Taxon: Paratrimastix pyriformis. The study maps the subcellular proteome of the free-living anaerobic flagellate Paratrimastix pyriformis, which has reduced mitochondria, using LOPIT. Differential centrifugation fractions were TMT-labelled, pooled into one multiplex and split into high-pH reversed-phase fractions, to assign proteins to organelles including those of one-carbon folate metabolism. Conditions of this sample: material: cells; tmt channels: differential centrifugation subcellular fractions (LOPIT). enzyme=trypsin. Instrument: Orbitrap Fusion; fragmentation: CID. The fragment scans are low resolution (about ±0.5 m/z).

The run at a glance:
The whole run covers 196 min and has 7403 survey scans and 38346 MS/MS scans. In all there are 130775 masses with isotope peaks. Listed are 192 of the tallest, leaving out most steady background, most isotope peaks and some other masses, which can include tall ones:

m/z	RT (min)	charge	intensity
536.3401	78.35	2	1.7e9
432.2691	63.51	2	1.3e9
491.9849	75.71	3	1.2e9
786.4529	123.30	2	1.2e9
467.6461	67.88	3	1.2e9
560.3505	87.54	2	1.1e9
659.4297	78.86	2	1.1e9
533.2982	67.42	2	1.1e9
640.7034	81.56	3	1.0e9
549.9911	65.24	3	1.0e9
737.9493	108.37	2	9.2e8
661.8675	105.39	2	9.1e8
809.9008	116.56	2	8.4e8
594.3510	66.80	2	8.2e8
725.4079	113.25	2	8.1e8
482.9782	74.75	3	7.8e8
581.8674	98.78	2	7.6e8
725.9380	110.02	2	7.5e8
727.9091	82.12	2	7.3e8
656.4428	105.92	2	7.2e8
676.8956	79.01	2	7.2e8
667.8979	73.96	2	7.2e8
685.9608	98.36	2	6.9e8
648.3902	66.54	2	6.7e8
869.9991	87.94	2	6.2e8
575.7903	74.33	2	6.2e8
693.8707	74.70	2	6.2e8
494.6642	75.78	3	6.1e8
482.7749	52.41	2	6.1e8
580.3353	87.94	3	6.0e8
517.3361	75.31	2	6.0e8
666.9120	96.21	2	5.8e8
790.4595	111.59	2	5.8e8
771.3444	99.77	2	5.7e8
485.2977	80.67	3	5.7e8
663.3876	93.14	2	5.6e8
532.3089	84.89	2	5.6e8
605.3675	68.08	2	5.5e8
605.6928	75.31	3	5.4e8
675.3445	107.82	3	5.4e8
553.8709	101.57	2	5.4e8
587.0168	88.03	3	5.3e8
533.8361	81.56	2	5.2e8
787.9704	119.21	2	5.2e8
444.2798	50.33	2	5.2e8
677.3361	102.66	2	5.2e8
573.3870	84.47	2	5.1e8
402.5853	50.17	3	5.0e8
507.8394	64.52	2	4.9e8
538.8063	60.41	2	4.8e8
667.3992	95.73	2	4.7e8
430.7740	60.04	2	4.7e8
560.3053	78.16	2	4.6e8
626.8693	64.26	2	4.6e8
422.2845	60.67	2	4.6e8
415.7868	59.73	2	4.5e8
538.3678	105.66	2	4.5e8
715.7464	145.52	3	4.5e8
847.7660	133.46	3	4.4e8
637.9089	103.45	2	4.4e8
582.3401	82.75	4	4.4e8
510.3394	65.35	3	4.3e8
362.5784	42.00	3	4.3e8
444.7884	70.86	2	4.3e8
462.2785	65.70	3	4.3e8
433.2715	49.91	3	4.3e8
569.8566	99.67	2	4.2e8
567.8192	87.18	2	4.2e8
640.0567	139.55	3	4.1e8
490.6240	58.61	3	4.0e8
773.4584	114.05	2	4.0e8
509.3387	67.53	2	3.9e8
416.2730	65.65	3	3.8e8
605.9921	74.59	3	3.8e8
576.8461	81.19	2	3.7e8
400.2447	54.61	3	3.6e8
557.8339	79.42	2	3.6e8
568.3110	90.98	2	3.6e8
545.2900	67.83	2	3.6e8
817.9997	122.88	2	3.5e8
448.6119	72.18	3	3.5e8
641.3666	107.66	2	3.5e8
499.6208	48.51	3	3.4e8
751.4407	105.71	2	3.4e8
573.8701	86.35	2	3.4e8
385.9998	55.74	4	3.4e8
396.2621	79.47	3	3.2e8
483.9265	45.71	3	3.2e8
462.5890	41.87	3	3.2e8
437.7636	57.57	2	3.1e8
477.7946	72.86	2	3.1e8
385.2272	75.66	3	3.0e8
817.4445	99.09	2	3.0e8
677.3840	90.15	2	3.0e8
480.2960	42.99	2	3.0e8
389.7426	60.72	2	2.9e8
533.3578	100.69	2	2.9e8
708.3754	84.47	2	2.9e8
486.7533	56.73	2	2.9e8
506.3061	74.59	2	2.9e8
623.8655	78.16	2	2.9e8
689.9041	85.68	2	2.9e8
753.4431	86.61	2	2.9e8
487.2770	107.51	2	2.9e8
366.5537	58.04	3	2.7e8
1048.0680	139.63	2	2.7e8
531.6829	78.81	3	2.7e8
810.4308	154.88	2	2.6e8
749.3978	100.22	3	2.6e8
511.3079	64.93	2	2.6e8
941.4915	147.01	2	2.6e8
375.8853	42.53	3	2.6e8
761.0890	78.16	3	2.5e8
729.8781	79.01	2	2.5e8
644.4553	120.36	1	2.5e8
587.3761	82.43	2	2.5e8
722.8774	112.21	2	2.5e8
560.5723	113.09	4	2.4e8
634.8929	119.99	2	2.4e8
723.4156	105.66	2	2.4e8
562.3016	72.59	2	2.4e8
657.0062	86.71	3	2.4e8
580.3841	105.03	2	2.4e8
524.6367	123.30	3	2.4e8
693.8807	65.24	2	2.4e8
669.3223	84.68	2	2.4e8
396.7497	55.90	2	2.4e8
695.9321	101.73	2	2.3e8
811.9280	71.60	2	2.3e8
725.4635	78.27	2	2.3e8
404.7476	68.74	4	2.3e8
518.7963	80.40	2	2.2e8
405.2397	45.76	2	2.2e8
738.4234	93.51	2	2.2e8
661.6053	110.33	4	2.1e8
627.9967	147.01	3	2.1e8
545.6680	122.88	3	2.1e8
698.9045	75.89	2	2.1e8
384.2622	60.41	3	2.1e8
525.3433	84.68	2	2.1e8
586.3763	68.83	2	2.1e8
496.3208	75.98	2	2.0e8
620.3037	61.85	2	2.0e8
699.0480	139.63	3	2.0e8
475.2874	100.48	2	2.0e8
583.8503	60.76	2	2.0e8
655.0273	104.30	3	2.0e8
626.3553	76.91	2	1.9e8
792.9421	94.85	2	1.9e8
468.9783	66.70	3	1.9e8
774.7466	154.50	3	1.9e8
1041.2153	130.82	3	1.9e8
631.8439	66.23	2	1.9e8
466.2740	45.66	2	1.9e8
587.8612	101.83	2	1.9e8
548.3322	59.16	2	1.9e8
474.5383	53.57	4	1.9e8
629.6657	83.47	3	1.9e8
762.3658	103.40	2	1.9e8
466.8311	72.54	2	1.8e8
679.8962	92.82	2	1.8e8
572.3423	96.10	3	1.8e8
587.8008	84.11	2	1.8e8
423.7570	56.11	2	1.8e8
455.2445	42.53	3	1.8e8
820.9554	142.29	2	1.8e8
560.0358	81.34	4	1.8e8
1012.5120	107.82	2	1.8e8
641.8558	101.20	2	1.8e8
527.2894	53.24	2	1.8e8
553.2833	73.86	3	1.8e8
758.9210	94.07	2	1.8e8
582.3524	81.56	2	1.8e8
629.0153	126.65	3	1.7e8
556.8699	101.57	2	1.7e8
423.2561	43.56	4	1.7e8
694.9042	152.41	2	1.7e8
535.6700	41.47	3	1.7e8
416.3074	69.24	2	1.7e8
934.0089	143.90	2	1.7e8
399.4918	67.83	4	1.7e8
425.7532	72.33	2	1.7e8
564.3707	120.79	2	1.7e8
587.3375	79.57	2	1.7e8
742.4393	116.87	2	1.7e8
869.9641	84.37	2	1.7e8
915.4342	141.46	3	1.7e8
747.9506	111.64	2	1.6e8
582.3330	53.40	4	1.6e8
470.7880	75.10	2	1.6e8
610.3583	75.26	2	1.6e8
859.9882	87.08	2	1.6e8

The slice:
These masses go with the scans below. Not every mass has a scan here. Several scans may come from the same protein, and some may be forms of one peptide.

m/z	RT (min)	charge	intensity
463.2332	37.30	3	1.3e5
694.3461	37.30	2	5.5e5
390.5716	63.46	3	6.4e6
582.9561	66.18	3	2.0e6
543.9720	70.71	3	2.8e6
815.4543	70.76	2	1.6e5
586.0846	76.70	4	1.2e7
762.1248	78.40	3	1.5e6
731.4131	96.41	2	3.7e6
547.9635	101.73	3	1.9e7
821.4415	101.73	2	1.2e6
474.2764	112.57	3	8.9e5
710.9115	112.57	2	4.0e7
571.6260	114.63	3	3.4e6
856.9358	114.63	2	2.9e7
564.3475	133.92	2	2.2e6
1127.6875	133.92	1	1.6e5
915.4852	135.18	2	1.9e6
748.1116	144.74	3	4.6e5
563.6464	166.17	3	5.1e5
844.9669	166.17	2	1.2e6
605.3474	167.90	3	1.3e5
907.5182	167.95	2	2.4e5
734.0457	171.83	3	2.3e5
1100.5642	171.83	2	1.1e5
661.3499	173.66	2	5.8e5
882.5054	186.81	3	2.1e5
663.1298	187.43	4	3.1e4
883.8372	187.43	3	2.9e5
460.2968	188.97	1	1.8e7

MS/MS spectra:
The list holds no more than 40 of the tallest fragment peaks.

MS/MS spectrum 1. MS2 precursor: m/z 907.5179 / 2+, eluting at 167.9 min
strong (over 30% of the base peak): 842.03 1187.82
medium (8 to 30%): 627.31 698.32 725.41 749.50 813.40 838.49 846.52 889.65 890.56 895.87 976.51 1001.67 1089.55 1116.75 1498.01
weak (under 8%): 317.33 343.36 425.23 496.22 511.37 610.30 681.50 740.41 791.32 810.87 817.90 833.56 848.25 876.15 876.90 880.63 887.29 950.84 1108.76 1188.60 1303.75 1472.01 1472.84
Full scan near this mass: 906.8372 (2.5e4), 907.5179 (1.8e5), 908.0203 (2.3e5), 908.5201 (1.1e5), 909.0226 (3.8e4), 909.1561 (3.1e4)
Peak assignments: 317.33 y3 +NAL | 627.31 y6 +PNV | 698.32 y7 +A | 813.40 y8 +D | 976.51 y9 +Y | 1089.55 y10 +L | 1303.75 y12 +TL | 1472.01 y14 +PA | 343.36 b1 +[+229.1629]-L | 511.37 b3 +PA | 725.41 b5 +TL | 838.49 b6 +L | 1001.67 b7 +Y | 1116.75 b8 +D | 1187.82 b9 +A | 1498.01 b12 +PNV | 610.30 y6-NH3 | 681.50 y7-NH3 | 1472.84 y14 M+1
Likeliest peptide: [+229.1629]-LPATLLYDAPNVNAL
Probability correct: 0.99
Source protein: Narbonolide/10-deoxymethynolide synthase PikA1 (PAPYR_8948, A0ABQ8U9J5)

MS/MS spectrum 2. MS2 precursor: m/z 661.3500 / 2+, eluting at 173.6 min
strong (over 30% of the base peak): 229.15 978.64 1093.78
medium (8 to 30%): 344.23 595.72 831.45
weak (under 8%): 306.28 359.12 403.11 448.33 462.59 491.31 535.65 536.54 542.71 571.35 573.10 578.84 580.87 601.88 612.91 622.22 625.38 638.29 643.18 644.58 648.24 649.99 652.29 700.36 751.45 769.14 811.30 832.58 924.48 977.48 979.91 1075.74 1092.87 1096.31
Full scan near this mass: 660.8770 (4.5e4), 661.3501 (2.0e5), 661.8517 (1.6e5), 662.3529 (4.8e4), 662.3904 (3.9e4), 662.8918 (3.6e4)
Peak assignments: 229.15 y2 +PL | 344.23 y3 +D | 491.31 y4 +F | 622.22 y5 +M | 751.45 y6 +E | 571.35 b3 +[+229.1629]-EVL | 700.36 b4 +E | 831.45 b5 +M | 978.64 b6 +F | 1093.78 b7 +D | 652.29 precursor-H2O++ | 832.58 b5 M+1
Likeliest peptide: [+229.1629]-EVLEMFDPL
Probability correct: 0.99
Source protein: Narbonolide/10-deoxymethynolide synthase PikA1 (PAPYR_8948, A0ABQ8U9J5)

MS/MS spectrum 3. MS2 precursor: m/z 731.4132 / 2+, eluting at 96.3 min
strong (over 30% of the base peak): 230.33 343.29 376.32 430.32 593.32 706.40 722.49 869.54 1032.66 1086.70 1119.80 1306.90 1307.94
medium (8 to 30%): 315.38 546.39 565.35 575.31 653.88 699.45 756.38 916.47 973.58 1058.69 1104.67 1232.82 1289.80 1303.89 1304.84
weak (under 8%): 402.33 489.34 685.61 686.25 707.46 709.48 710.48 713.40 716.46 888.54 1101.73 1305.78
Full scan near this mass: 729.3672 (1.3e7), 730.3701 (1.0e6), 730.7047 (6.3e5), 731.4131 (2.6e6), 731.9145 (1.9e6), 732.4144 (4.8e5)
Peak assignments: 376.32 y1 +K[+229.1629] | 489.34 y2 +L | 546.39 y3 +G | 706.40 y4 +C[+57.0215] | 869.54 y5 +Y | 1032.66 y6 +Y | 1119.80 y7 +S | 343.29 b1 +[+229.1629]-L | 430.32 b2 +S | 593.32 b3 +Y | 756.38 b4 +Y | 916.47 b5 +C[+57.0215] | 973.58 b6 +G | 1086.70 b7 +L | 1101.73 y7-H2O | 575.31 b3-H2O | 315.38 a1 | 402.33 a2 | 565.35 a3 | 888.54 a5 | 722.49 precursor-H2O++ | 707.46 y4 M+1
Likeliest peptide: [+229.1629]-LSYYC[+57.0215]GLK[+229.1629]
Probability correct: 0.99
Source protein: Narbonolide/10-deoxymethynolide synthase PikA1 (PAPYR_8948, A0ABQ8U9J5)

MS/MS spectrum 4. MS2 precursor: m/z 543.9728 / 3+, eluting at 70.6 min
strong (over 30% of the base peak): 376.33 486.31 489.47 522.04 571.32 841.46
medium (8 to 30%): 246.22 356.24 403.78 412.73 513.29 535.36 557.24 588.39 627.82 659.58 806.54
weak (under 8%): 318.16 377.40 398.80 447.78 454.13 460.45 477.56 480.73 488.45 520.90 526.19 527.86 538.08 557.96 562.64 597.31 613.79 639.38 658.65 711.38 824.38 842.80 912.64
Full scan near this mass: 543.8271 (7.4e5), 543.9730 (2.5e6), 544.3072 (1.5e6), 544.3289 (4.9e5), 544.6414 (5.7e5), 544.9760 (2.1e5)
Peak assignments: 376.33 y1 +K[+229.1629] | 489.47 y2 +I | 588.39 y3 +V | 659.58 y4 +A | 806.54 y5 +M[+15.9949] | 460.45 y6++ +I | 597.31 b3 +[+229.1629]-DHD | 711.38 b4 +N | 356.24 b4++ | 824.38 b5 +I | 412.73 b5++ | 486.31 b6++ +M[+15.9949] | 522.04 b7++ +A | 571.32 b8++ +V | 627.82 b9++ +I | 403.78 y5++ or b5-H2O++ | 377.40 y1 M+1
Likeliest peptide: [+229.1629]-DHDNIM[+15.9949]AVIK[+229.1629]
Probability correct: 0.99
Source protein: Narbonolide/10-deoxymethynolide synthase PikA1 (PAPYR_8948, A0ABQ8U9J5)

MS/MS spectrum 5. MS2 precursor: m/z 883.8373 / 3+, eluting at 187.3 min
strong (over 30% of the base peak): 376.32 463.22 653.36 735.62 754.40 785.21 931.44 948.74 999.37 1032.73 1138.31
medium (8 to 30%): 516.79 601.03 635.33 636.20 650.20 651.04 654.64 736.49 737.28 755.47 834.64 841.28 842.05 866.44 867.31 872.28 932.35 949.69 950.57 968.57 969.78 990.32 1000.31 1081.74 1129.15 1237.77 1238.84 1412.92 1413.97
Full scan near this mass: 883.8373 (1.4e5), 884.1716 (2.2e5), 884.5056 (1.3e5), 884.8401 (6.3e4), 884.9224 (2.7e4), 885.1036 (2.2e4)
Peak assignments: 376.32 y1 +K[+229.1629] | 463.22 y2 +S | 653.36 y3 +W[+3.9949] | 754.40 y4 +T | 968.57 y6 +DV | 1081.74 y7 +I | 1237.77 y9 +GV | 931.44 b7 | 1032.73 b8 +T | 516.79 b8++ | 601.03 b10++ +PA | 650.20 b11++ +V | 1412.92 b12 +I | 735.62 b13++ +G | 785.21 b14++ +V | 948.74 b17++ +IDV | 999.37 b18++ +T | 635.33 y3-H2O | 950.57 y6-H2O | 990.32 b18-H2O++ | 755.47 y4 M+1 | 932.35 b7 M+1 | 1238.84 y9 M+1 | 1413.97 b12 M+1
Likeliest peptide: [+229.1629]-LSLADAMTPAVIGVIDVTW[+3.9949]SK[+229.1629]
Probability correct: 0.90
Source protein: Narbonolide/10-deoxymethynolide synthase PikA1 (PAPYR_8948, A0ABQ8U9J5)

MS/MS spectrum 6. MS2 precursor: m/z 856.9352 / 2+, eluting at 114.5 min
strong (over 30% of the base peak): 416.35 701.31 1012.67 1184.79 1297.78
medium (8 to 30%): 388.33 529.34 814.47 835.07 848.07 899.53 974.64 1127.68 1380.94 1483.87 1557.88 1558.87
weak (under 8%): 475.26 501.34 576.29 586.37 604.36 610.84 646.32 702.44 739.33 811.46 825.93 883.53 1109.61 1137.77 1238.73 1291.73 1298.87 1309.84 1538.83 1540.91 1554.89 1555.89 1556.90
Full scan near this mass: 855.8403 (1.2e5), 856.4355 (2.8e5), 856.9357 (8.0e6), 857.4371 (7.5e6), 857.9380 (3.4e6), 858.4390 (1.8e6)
Peak assignments: 475.26 y5 | 576.29 y6 +T | 739.33 y7 +Y | 899.53 y8 +C[+57.0215] | 1012.67 y9 +L | 1127.68 y10 +D | 1184.79 y11 +G | 1297.78 y12 +I | 416.35 b1 +[+229.1629]-W | 529.34 b2 +I | 586.37 b3 +G | 701.31 b4 +D | 814.47 b5 +L | 974.64 b6 +C[+57.0215] | 1137.77 b7 +Y | 1238.73 b8 +T | 1309.84 b9 +A | 1380.94 b10 +A | 1538.83 b12 +TG | 1291.73 b9-H2O | 388.33 a1 | 501.34 a2 | 848.07 precursor-H2O++ | 702.44 b4 M+1 | 1298.87 y12 M+1
Likeliest peptide: [+229.1629]-WIGDLC[+57.0215]YTAATGR
Probability correct: 0.99
Source protein: Narbonolide/10-deoxymethynolide synthase PikA1 (PAPYR_8948, A0ABQ8U9J5)

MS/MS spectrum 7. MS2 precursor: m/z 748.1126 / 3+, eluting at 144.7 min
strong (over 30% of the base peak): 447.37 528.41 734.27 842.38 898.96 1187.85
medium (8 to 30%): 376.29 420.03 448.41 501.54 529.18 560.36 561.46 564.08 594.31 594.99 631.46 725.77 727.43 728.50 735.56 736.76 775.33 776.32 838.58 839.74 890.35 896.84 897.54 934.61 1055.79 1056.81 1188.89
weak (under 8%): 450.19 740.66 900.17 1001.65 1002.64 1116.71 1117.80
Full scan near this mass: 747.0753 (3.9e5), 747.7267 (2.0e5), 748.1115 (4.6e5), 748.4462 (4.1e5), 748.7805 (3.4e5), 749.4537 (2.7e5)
Compared with scan 1, the neutral mass is about 428.29 Da heavier. Recurring here: that scan's b6, b7, b8 and b9. Shifted by that mass: that scan's y6 to 1055.79 (y8 here).
Peak assignments: 376.29 y1 +K[+229.1629] | 447.37 y2 +A | 560.36 y3 +L | 631.46 y4 +A | 1055.79 y8 | 528.41 y8++ | 564.08 y9++ +A | 838.58 b6 | 420.03 b6++ | 1001.65 b7 +Y | 501.54 b7++ | 1116.71 b8 +D | 1187.85 b9 +A | 842.38 b14++ | 898.96 b15++ +L | 727.43 y5-H2O | 728.50 y5-NH3 | 740.66 b12-H2O++ | 448.41 y2 M+1 | 561.46 y3 M+1 | 839.74 b6 M+1 | 1056.81 y8 M+1 | 1188.89 b9 M+1
Likeliest peptide: [+229.1629]-LPATLLYDAPNVNALAK[+229.1629]
Probability correct: 0.99
Source protein: Narbonolide/10-deoxymethynolide synthase PikA1 (PAPYR_8948, A0ABQ8U9J5)

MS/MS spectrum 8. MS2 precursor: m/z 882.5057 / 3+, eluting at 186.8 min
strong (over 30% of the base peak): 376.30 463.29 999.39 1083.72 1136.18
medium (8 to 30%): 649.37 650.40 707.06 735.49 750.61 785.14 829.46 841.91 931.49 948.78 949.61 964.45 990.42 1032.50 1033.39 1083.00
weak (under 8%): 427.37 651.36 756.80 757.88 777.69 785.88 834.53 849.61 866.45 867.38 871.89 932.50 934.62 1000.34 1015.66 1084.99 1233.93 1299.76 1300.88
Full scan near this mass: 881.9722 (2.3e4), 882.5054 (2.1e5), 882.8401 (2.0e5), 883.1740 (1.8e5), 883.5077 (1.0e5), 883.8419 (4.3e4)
Compared with scan 5, this peptide measures about 3.99 Da lighter. Shared peaks include scan 5's b7, b8, b13++, b14++, b17++, b18++, y1 and y2. Shifted by that mass: scan 5's y3 to 649.37, y6 to 964.45.
Peak assignments: 376.30 y1 +K[+229.1629] | 463.29 y2 +S | 649.37 y3 +W | 964.45 y6 +DVT | 931.49 b7 | 1032.50 b8 +T | 1299.76 b11 +PAV | 707.06 b12++ +I | 735.49 b13++ +G | 785.14 b14++ +V | 841.91 b15++ +I | 948.78 b17++ +DV | 999.39 b18++ +T | 1083.00 b19-H2O++ | 750.61 y12-NH3++ or y4 | 932.50 b7 M+1 | 1300.88 b11 M+1
Likeliest peptide: [+229.1629]-LSLADAMTPAVIGVIDVTWSK[+229.1629]
Probability correct: 0.99
Source protein: Narbonolide/10-deoxymethynolide synthase PikA1 (PAPYR_8948, A0ABQ8U9J5)

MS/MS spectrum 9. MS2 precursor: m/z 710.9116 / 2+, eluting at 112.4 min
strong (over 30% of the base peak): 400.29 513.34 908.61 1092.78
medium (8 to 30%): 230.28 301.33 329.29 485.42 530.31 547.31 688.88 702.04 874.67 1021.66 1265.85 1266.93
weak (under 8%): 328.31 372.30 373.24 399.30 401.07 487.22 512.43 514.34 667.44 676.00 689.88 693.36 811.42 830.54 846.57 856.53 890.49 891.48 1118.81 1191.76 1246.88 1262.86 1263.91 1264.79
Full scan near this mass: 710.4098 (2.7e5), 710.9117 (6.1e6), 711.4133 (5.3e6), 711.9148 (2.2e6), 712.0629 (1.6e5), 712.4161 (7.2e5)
Peak assignments: 547.31 y4 | 811.42 y6 +TY | 908.61 y7 +P | 1021.66 y8 +L | 1092.78 y9 +A | 329.29 b1 +[+229.1629]-V | 400.29 b2 +A | 513.34 b3 +L | 874.67 b6 +PTY | 1118.81 b8 +PF | 1246.88 b9 +Q | 530.31 y4-NH3 | 890.49 y7-H2O | 891.48 y7-NH3 | 856.53 b6-H2O | 301.33 a1 | 372.30 a2 | 485.42 a3 | 846.57 a6 | 702.04 precursor-H2O++ | 514.34 b3 M+1
Likeliest peptide: [+229.1629]-VALPTYPFQR
Probability correct: 0.99
Source protein: Narbonolide/10-deoxymethynolide synthase PikA1 (PAPYR_8948, A0ABQ8U9J5)

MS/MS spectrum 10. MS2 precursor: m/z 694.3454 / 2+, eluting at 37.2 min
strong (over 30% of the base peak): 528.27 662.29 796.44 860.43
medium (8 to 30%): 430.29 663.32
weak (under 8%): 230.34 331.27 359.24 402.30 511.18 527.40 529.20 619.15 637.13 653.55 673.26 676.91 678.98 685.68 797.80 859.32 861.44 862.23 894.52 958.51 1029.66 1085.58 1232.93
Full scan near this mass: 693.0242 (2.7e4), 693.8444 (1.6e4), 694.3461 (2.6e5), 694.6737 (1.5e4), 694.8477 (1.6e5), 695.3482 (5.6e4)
Peak assignments: 528.27 y4 | 958.51 y8 | 1029.66 y9 +A | 359.24 b1 +[+229.1629]-E | 430.29 b2 +A | 527.40 b3 +P | 860.43 b6 +AM[+15.9949]D | 1085.58 b8 +PQ | 331.27 a1 | 402.30 a2 | 529.20 y4 M+1
Likeliest peptide: [+229.1629]-EAPAM[+15.9949]DPQQR
Probability correct: 0.99
Source protein: Narbonolide/10-deoxymethynolide synthase PikA1 (PAPYR_8948, A0ABQ8U9J5)

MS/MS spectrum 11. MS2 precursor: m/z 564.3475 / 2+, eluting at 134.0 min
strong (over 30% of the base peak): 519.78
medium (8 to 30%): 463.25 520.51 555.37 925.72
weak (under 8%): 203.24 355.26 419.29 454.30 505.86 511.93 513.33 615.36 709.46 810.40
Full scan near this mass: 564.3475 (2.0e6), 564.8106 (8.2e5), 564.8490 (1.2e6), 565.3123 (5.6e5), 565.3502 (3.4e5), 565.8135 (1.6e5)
Peak assignments: 203.24 y2 +IA | 419.29 y4 +TD | 615.36 y6 +PV | 513.33 b3 +[+229.1629]-VAL | 709.46 b5 +PV | 810.40 b6 +T | 925.72 b7 +D | 555.37 precursor-H2O++
Likeliest peptide: [+229.1629]-VALPVTDIA
Probability correct: 0.99
Source protein: Narbonolide/10-deoxymethynolide synthase PikA1 (PAPYR_8948, A0ABQ8U9J5)

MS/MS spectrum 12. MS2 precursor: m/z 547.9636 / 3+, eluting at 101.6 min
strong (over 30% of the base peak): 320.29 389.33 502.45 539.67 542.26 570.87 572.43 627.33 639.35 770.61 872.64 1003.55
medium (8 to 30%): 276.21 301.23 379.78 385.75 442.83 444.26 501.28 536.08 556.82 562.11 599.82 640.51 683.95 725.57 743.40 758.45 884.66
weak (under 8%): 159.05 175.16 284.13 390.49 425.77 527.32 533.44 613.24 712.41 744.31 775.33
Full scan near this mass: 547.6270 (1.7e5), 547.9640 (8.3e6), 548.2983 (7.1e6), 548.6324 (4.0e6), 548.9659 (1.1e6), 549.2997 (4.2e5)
Peak assignments: 175.16 y1 +R | 276.21 y2 +T | 389.33 y3 +L | 502.45 y4 +L | 639.35 y5 +H | 320.29 y5++ | 770.61 y6 +M | 385.75 y6++ | 884.66 y7 +N | 442.83 y7++ | 536.08 y8++ +W | 599.82 y10++ +GA | 444.26 b2 +[+229.1629]-VD | 501.28 b3 +G | 572.43 b4 +A | 758.45 b5 +W | 379.78 b5++ | 872.64 b6 +N | 1003.55 b7 +M | 570.87 b8++ +H | 627.33 b9++ +L | 683.95 b10++ +L | 725.57 b11-H2O++ | 301.23 a1 | 542.26 precursor-H2O+++ | 159.05 immonium W | 390.49 y3 M+1 | 640.51 y5 M+1
Likeliest peptide: [+229.1629]-VDGAWNMHLLTR
Probability correct: 0.99
Source protein: Narbonolide/10-deoxymethynolide synthase PikA1 (PAPYR_8948, A0ABQ8U9J5)

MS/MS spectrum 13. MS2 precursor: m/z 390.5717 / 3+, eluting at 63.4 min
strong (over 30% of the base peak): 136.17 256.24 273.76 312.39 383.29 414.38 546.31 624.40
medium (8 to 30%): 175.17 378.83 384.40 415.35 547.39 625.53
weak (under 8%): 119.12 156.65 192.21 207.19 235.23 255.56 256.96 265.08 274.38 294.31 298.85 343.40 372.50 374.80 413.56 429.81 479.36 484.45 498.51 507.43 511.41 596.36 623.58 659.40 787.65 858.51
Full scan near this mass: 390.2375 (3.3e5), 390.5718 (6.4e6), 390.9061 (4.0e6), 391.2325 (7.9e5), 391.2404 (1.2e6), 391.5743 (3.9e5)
Peak assignments: 175.17 y1 +R | 312.39 y2 +H | 156.65 y2++ | 383.29 y3 +A | 192.21 y3++ | 546.31 y4 +Y | 273.76 y4++ | 659.40 y5 +L | 378.83 y6++ +P | 343.40 b1 +[+229.1629]-L | 511.41 b3 +AP | 256.24 b3++ | 624.40 b4 +L | 787.65 b5 +Y | 858.51 b6 +A | 498.51 b7++ +H | 414.38 b2 or y7++ | 136.17 immonium Y | 384.40 y3 M+1 | 547.39 y4 M+1 | 625.53 b4 M+1
Likeliest peptide: [+229.1629]-LAPLYAHR
Probability correct: 0.99
Source protein: Narbonolide/10-deoxymethynolide synthase PikA1 (PAPYR_8948, A0ABQ8U9J5)

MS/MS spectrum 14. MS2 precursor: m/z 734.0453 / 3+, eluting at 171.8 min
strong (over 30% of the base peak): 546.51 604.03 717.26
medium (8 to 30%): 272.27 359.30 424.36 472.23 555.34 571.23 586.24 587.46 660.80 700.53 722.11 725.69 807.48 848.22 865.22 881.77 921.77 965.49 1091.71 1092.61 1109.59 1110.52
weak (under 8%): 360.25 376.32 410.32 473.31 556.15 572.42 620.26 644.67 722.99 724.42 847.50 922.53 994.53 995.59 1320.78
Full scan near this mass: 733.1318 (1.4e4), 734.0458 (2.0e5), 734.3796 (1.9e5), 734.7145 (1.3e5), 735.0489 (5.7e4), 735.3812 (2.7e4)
Peak assignments: 272.27 y2 +PR | 587.46 y5 +DIS | 1091.71 y9 | 546.51 y9++ | 700.53 b4 | 847.50 b5 +M[+15.9949] | 424.36 b5++ | 1109.59 b7 +FD | 555.34 b7++ | 660.80 b9++ +PL | 807.48 b11++ +FF | 865.22 b12++ +D | 1092.61 b7-NH3 | 359.30 y3 or b1 | 604.03 y10++ or b8++ | 921.77 y15++ or b13++
Likeliest peptide: [+229.1629]-EVLEM[+15.9949]FDPLFFDISPR
Probability correct: 0.99
Source protein: Narbonolide/10-deoxymethynolide synthase PikA1 (PAPYR_8948, A0ABQ8U9J5)

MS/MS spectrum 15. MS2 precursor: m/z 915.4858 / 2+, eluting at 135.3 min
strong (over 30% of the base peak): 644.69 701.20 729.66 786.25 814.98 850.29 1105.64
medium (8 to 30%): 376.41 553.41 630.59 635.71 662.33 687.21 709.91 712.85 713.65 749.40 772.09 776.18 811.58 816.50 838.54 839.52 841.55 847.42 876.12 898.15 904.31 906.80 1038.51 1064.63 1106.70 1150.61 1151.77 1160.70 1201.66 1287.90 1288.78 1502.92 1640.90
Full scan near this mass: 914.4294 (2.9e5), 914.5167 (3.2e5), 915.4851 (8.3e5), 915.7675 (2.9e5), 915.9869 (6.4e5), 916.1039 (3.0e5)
Peak assignments: no ion series assigned
Likeliest peptide: no peptide assigned

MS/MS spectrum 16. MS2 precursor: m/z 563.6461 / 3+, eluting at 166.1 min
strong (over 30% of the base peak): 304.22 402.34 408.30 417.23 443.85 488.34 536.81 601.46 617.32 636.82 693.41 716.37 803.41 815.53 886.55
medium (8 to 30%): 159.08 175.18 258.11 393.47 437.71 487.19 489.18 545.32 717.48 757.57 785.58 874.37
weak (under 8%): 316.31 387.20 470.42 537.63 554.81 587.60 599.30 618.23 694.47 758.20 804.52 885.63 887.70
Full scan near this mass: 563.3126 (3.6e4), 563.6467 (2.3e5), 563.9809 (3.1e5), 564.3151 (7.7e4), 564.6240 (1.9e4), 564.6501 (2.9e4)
Peak assignments: 175.18 y1 +R | 304.22 y2 +E | 417.23 y3 +L | 488.34 y4 +A | 617.32 y5 +E | 803.41 y6 +W | 402.34 y6++ | 874.37 y7 +A | 437.71 y7++ | 487.19 y8++ +V | 716.37 b4 | 815.53 b5 +V | 886.55 b6 +A | 443.85 b6++ | 536.81 b7++ +W | 601.46 b8++ +E | 636.82 b9++ +A | 693.41 b10++ +L | 758.20 b11++ +E | 470.42 y4-H2O | 599.30 y5-H2O | 393.47 y6-H2O++ | 159.08 immonium W | 489.18 y4 M+1 | 618.23 y5 M+1 | 717.48 b4 M+1 | 804.52 y6 M+1 | 887.70 b6 M+1
Likeliest peptide: [+229.1629]-ILMEVAWEALER
Probability correct: 0.99
Source protein: Narbonolide/10-deoxymethynolide synthase PikA1 (PAPYR_8948, A0ABQ8U9J5)

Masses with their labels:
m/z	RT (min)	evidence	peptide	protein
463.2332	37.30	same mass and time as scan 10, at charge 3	[+229.1629]-EAPAM[+15.9949]DPQQR	Narbonolide/10-deoxymethynolide synthase PikA1 (A0ABQ8U9J5)
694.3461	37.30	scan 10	[+229.1629]-EAPAM[+15.9949]DPQQR	Narbonolide/10-deoxymethynolide synthase PikA1 (A0ABQ8U9J5)
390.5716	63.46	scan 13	[+229.1629]-LAPLYAHR	Narbonolide/10-deoxymethynolide synthase PikA1 (A0ABQ8U9J5)
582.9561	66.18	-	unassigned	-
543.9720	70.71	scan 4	[+229.1629]-DHDNIM[+15.9949]AVIK[+229.1629]	Narbonolide/10-deoxymethynolide synthase PikA1 (A0ABQ8U9J5)
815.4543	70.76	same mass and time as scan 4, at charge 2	[+229.1629]-DHDNIM[+15.9949]AVIK[+229.1629]	Narbonolide/10-deoxymethynolide synthase PikA1 (A0ABQ8U9J5)
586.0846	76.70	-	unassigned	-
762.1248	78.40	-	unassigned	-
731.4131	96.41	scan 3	[+229.1629]-LSYYC[+57.0215]GLK[+229.1629]	Narbonolide/10-deoxymethynolide synthase PikA1 (A0ABQ8U9J5)
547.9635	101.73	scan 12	[+229.1629]-VDGAWNMHLLTR	Narbonolide/10-deoxymethynolide synthase PikA1 (A0ABQ8U9J5)
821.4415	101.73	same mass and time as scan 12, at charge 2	[+229.1629]-VDGAWNMHLLTR	Narbonolide/10-deoxymethynolide synthase PikA1 (A0ABQ8U9J5)
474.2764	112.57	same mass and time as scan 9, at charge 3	[+229.1629]-VALPTYPFQR	Narbonolide/10-deoxymethynolide synthase PikA1 (A0ABQ8U9J5)
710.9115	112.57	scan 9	[+229.1629]-VALPTYPFQR	Narbonolide/10-deoxymethynolide synthase PikA1 (A0ABQ8U9J5)
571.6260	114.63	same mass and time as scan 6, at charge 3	[+229.1629]-WIGDLC[+57.0215]YTAATGR	Narbonolide/10-deoxymethynolide synthase PikA1 (A0ABQ8U9J5)
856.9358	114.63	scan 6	[+229.1629]-WIGDLC[+57.0215]YTAATGR	Narbonolide/10-deoxymethynolide synthase PikA1 (A0ABQ8U9J5)
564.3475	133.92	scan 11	[+229.1629]-VALPVTDIA	Narbonolide/10-deoxymethynolide synthase PikA1 (A0ABQ8U9J5)
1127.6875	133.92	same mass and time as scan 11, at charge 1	[+229.1629]-VALPVTDIA	Narbonolide/10-deoxymethynolide synthase PikA1 (A0ABQ8U9J5)
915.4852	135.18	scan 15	unassigned	-
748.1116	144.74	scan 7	[+229.1629]-LPATLLYDAPNVNALAK[+229.1629]	Narbonolide/10-deoxymethynolide synthase PikA1 (A0ABQ8U9J5)
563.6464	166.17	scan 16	[+229.1629]-ILMEVAWEALER	Narbonolide/10-deoxymethynolide synthase PikA1 (A0ABQ8U9J5)
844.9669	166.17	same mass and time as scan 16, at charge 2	[+229.1629]-ILMEVAWEALER	Narbonolide/10-deoxymethynolide synthase PikA1 (A0ABQ8U9J5)
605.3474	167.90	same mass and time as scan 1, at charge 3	[+229.1629]-LPATLLYDAPNVNAL	Narbonolide/10-deoxymethynolide synthase PikA1 (A0ABQ8U9J5)
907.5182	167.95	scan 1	[+229.1629]-LPATLLYDAPNVNAL	Narbonolide/10-deoxymethynolide synthase PikA1 (A0ABQ8U9J5)
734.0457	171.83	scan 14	[+229.1629]-EVLEM[+15.9949]FDPLFFDISPR	Narbonolide/10-deoxymethynolide synthase PikA1 (A0ABQ8U9J5)
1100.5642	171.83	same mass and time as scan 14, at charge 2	[+229.1629]-EVLEM[+15.9949]FDPLFFDISPR	Narbonolide/10-deoxymethynolide synthase PikA1 (A0ABQ8U9J5)
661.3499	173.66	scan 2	[+229.1629]-EVLEMFDPL	Narbonolide/10-deoxymethynolide synthase PikA1 (A0ABQ8U9J5)
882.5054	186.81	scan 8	[+229.1629]-LSLADAMTPAVIGVIDVTWSK[+229.1629]	Narbonolide/10-deoxymethynolide synthase PikA1 (A0ABQ8U9J5)
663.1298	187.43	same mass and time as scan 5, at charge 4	[+229.1629]-LSLADAMTPAVIGVIDVTW[+3.9949]SK[+229.1629]	Narbonolide/10-deoxymethynolide synthase PikA1 (A0ABQ8U9J5)
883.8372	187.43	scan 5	[+229.1629]-LSLADAMTPAVIGVIDVTW[+3.9949]SK[+229.1629]	Narbonolide/10-deoxymethynolide synthase PikA1 (A0ABQ8U9J5)
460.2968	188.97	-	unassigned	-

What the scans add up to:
- Scans 1, 2, 3, 4, 5, 6, 7, 8, 9, 10, 11, 12, 13, 14 and 16: 14 peptides of Narbonolide/10-deoxymethynolide synthase PikA1 (PAPYR_8948, A0ABQ8U9J5). These scans cover residues 4857-4868, 4960-4980, 5108-5124, 5270-5307, 5357-5364, 5455-5464, 5687-5699, 5706-5714, 6078-6085 and 6090-6099 of its 17079 residues.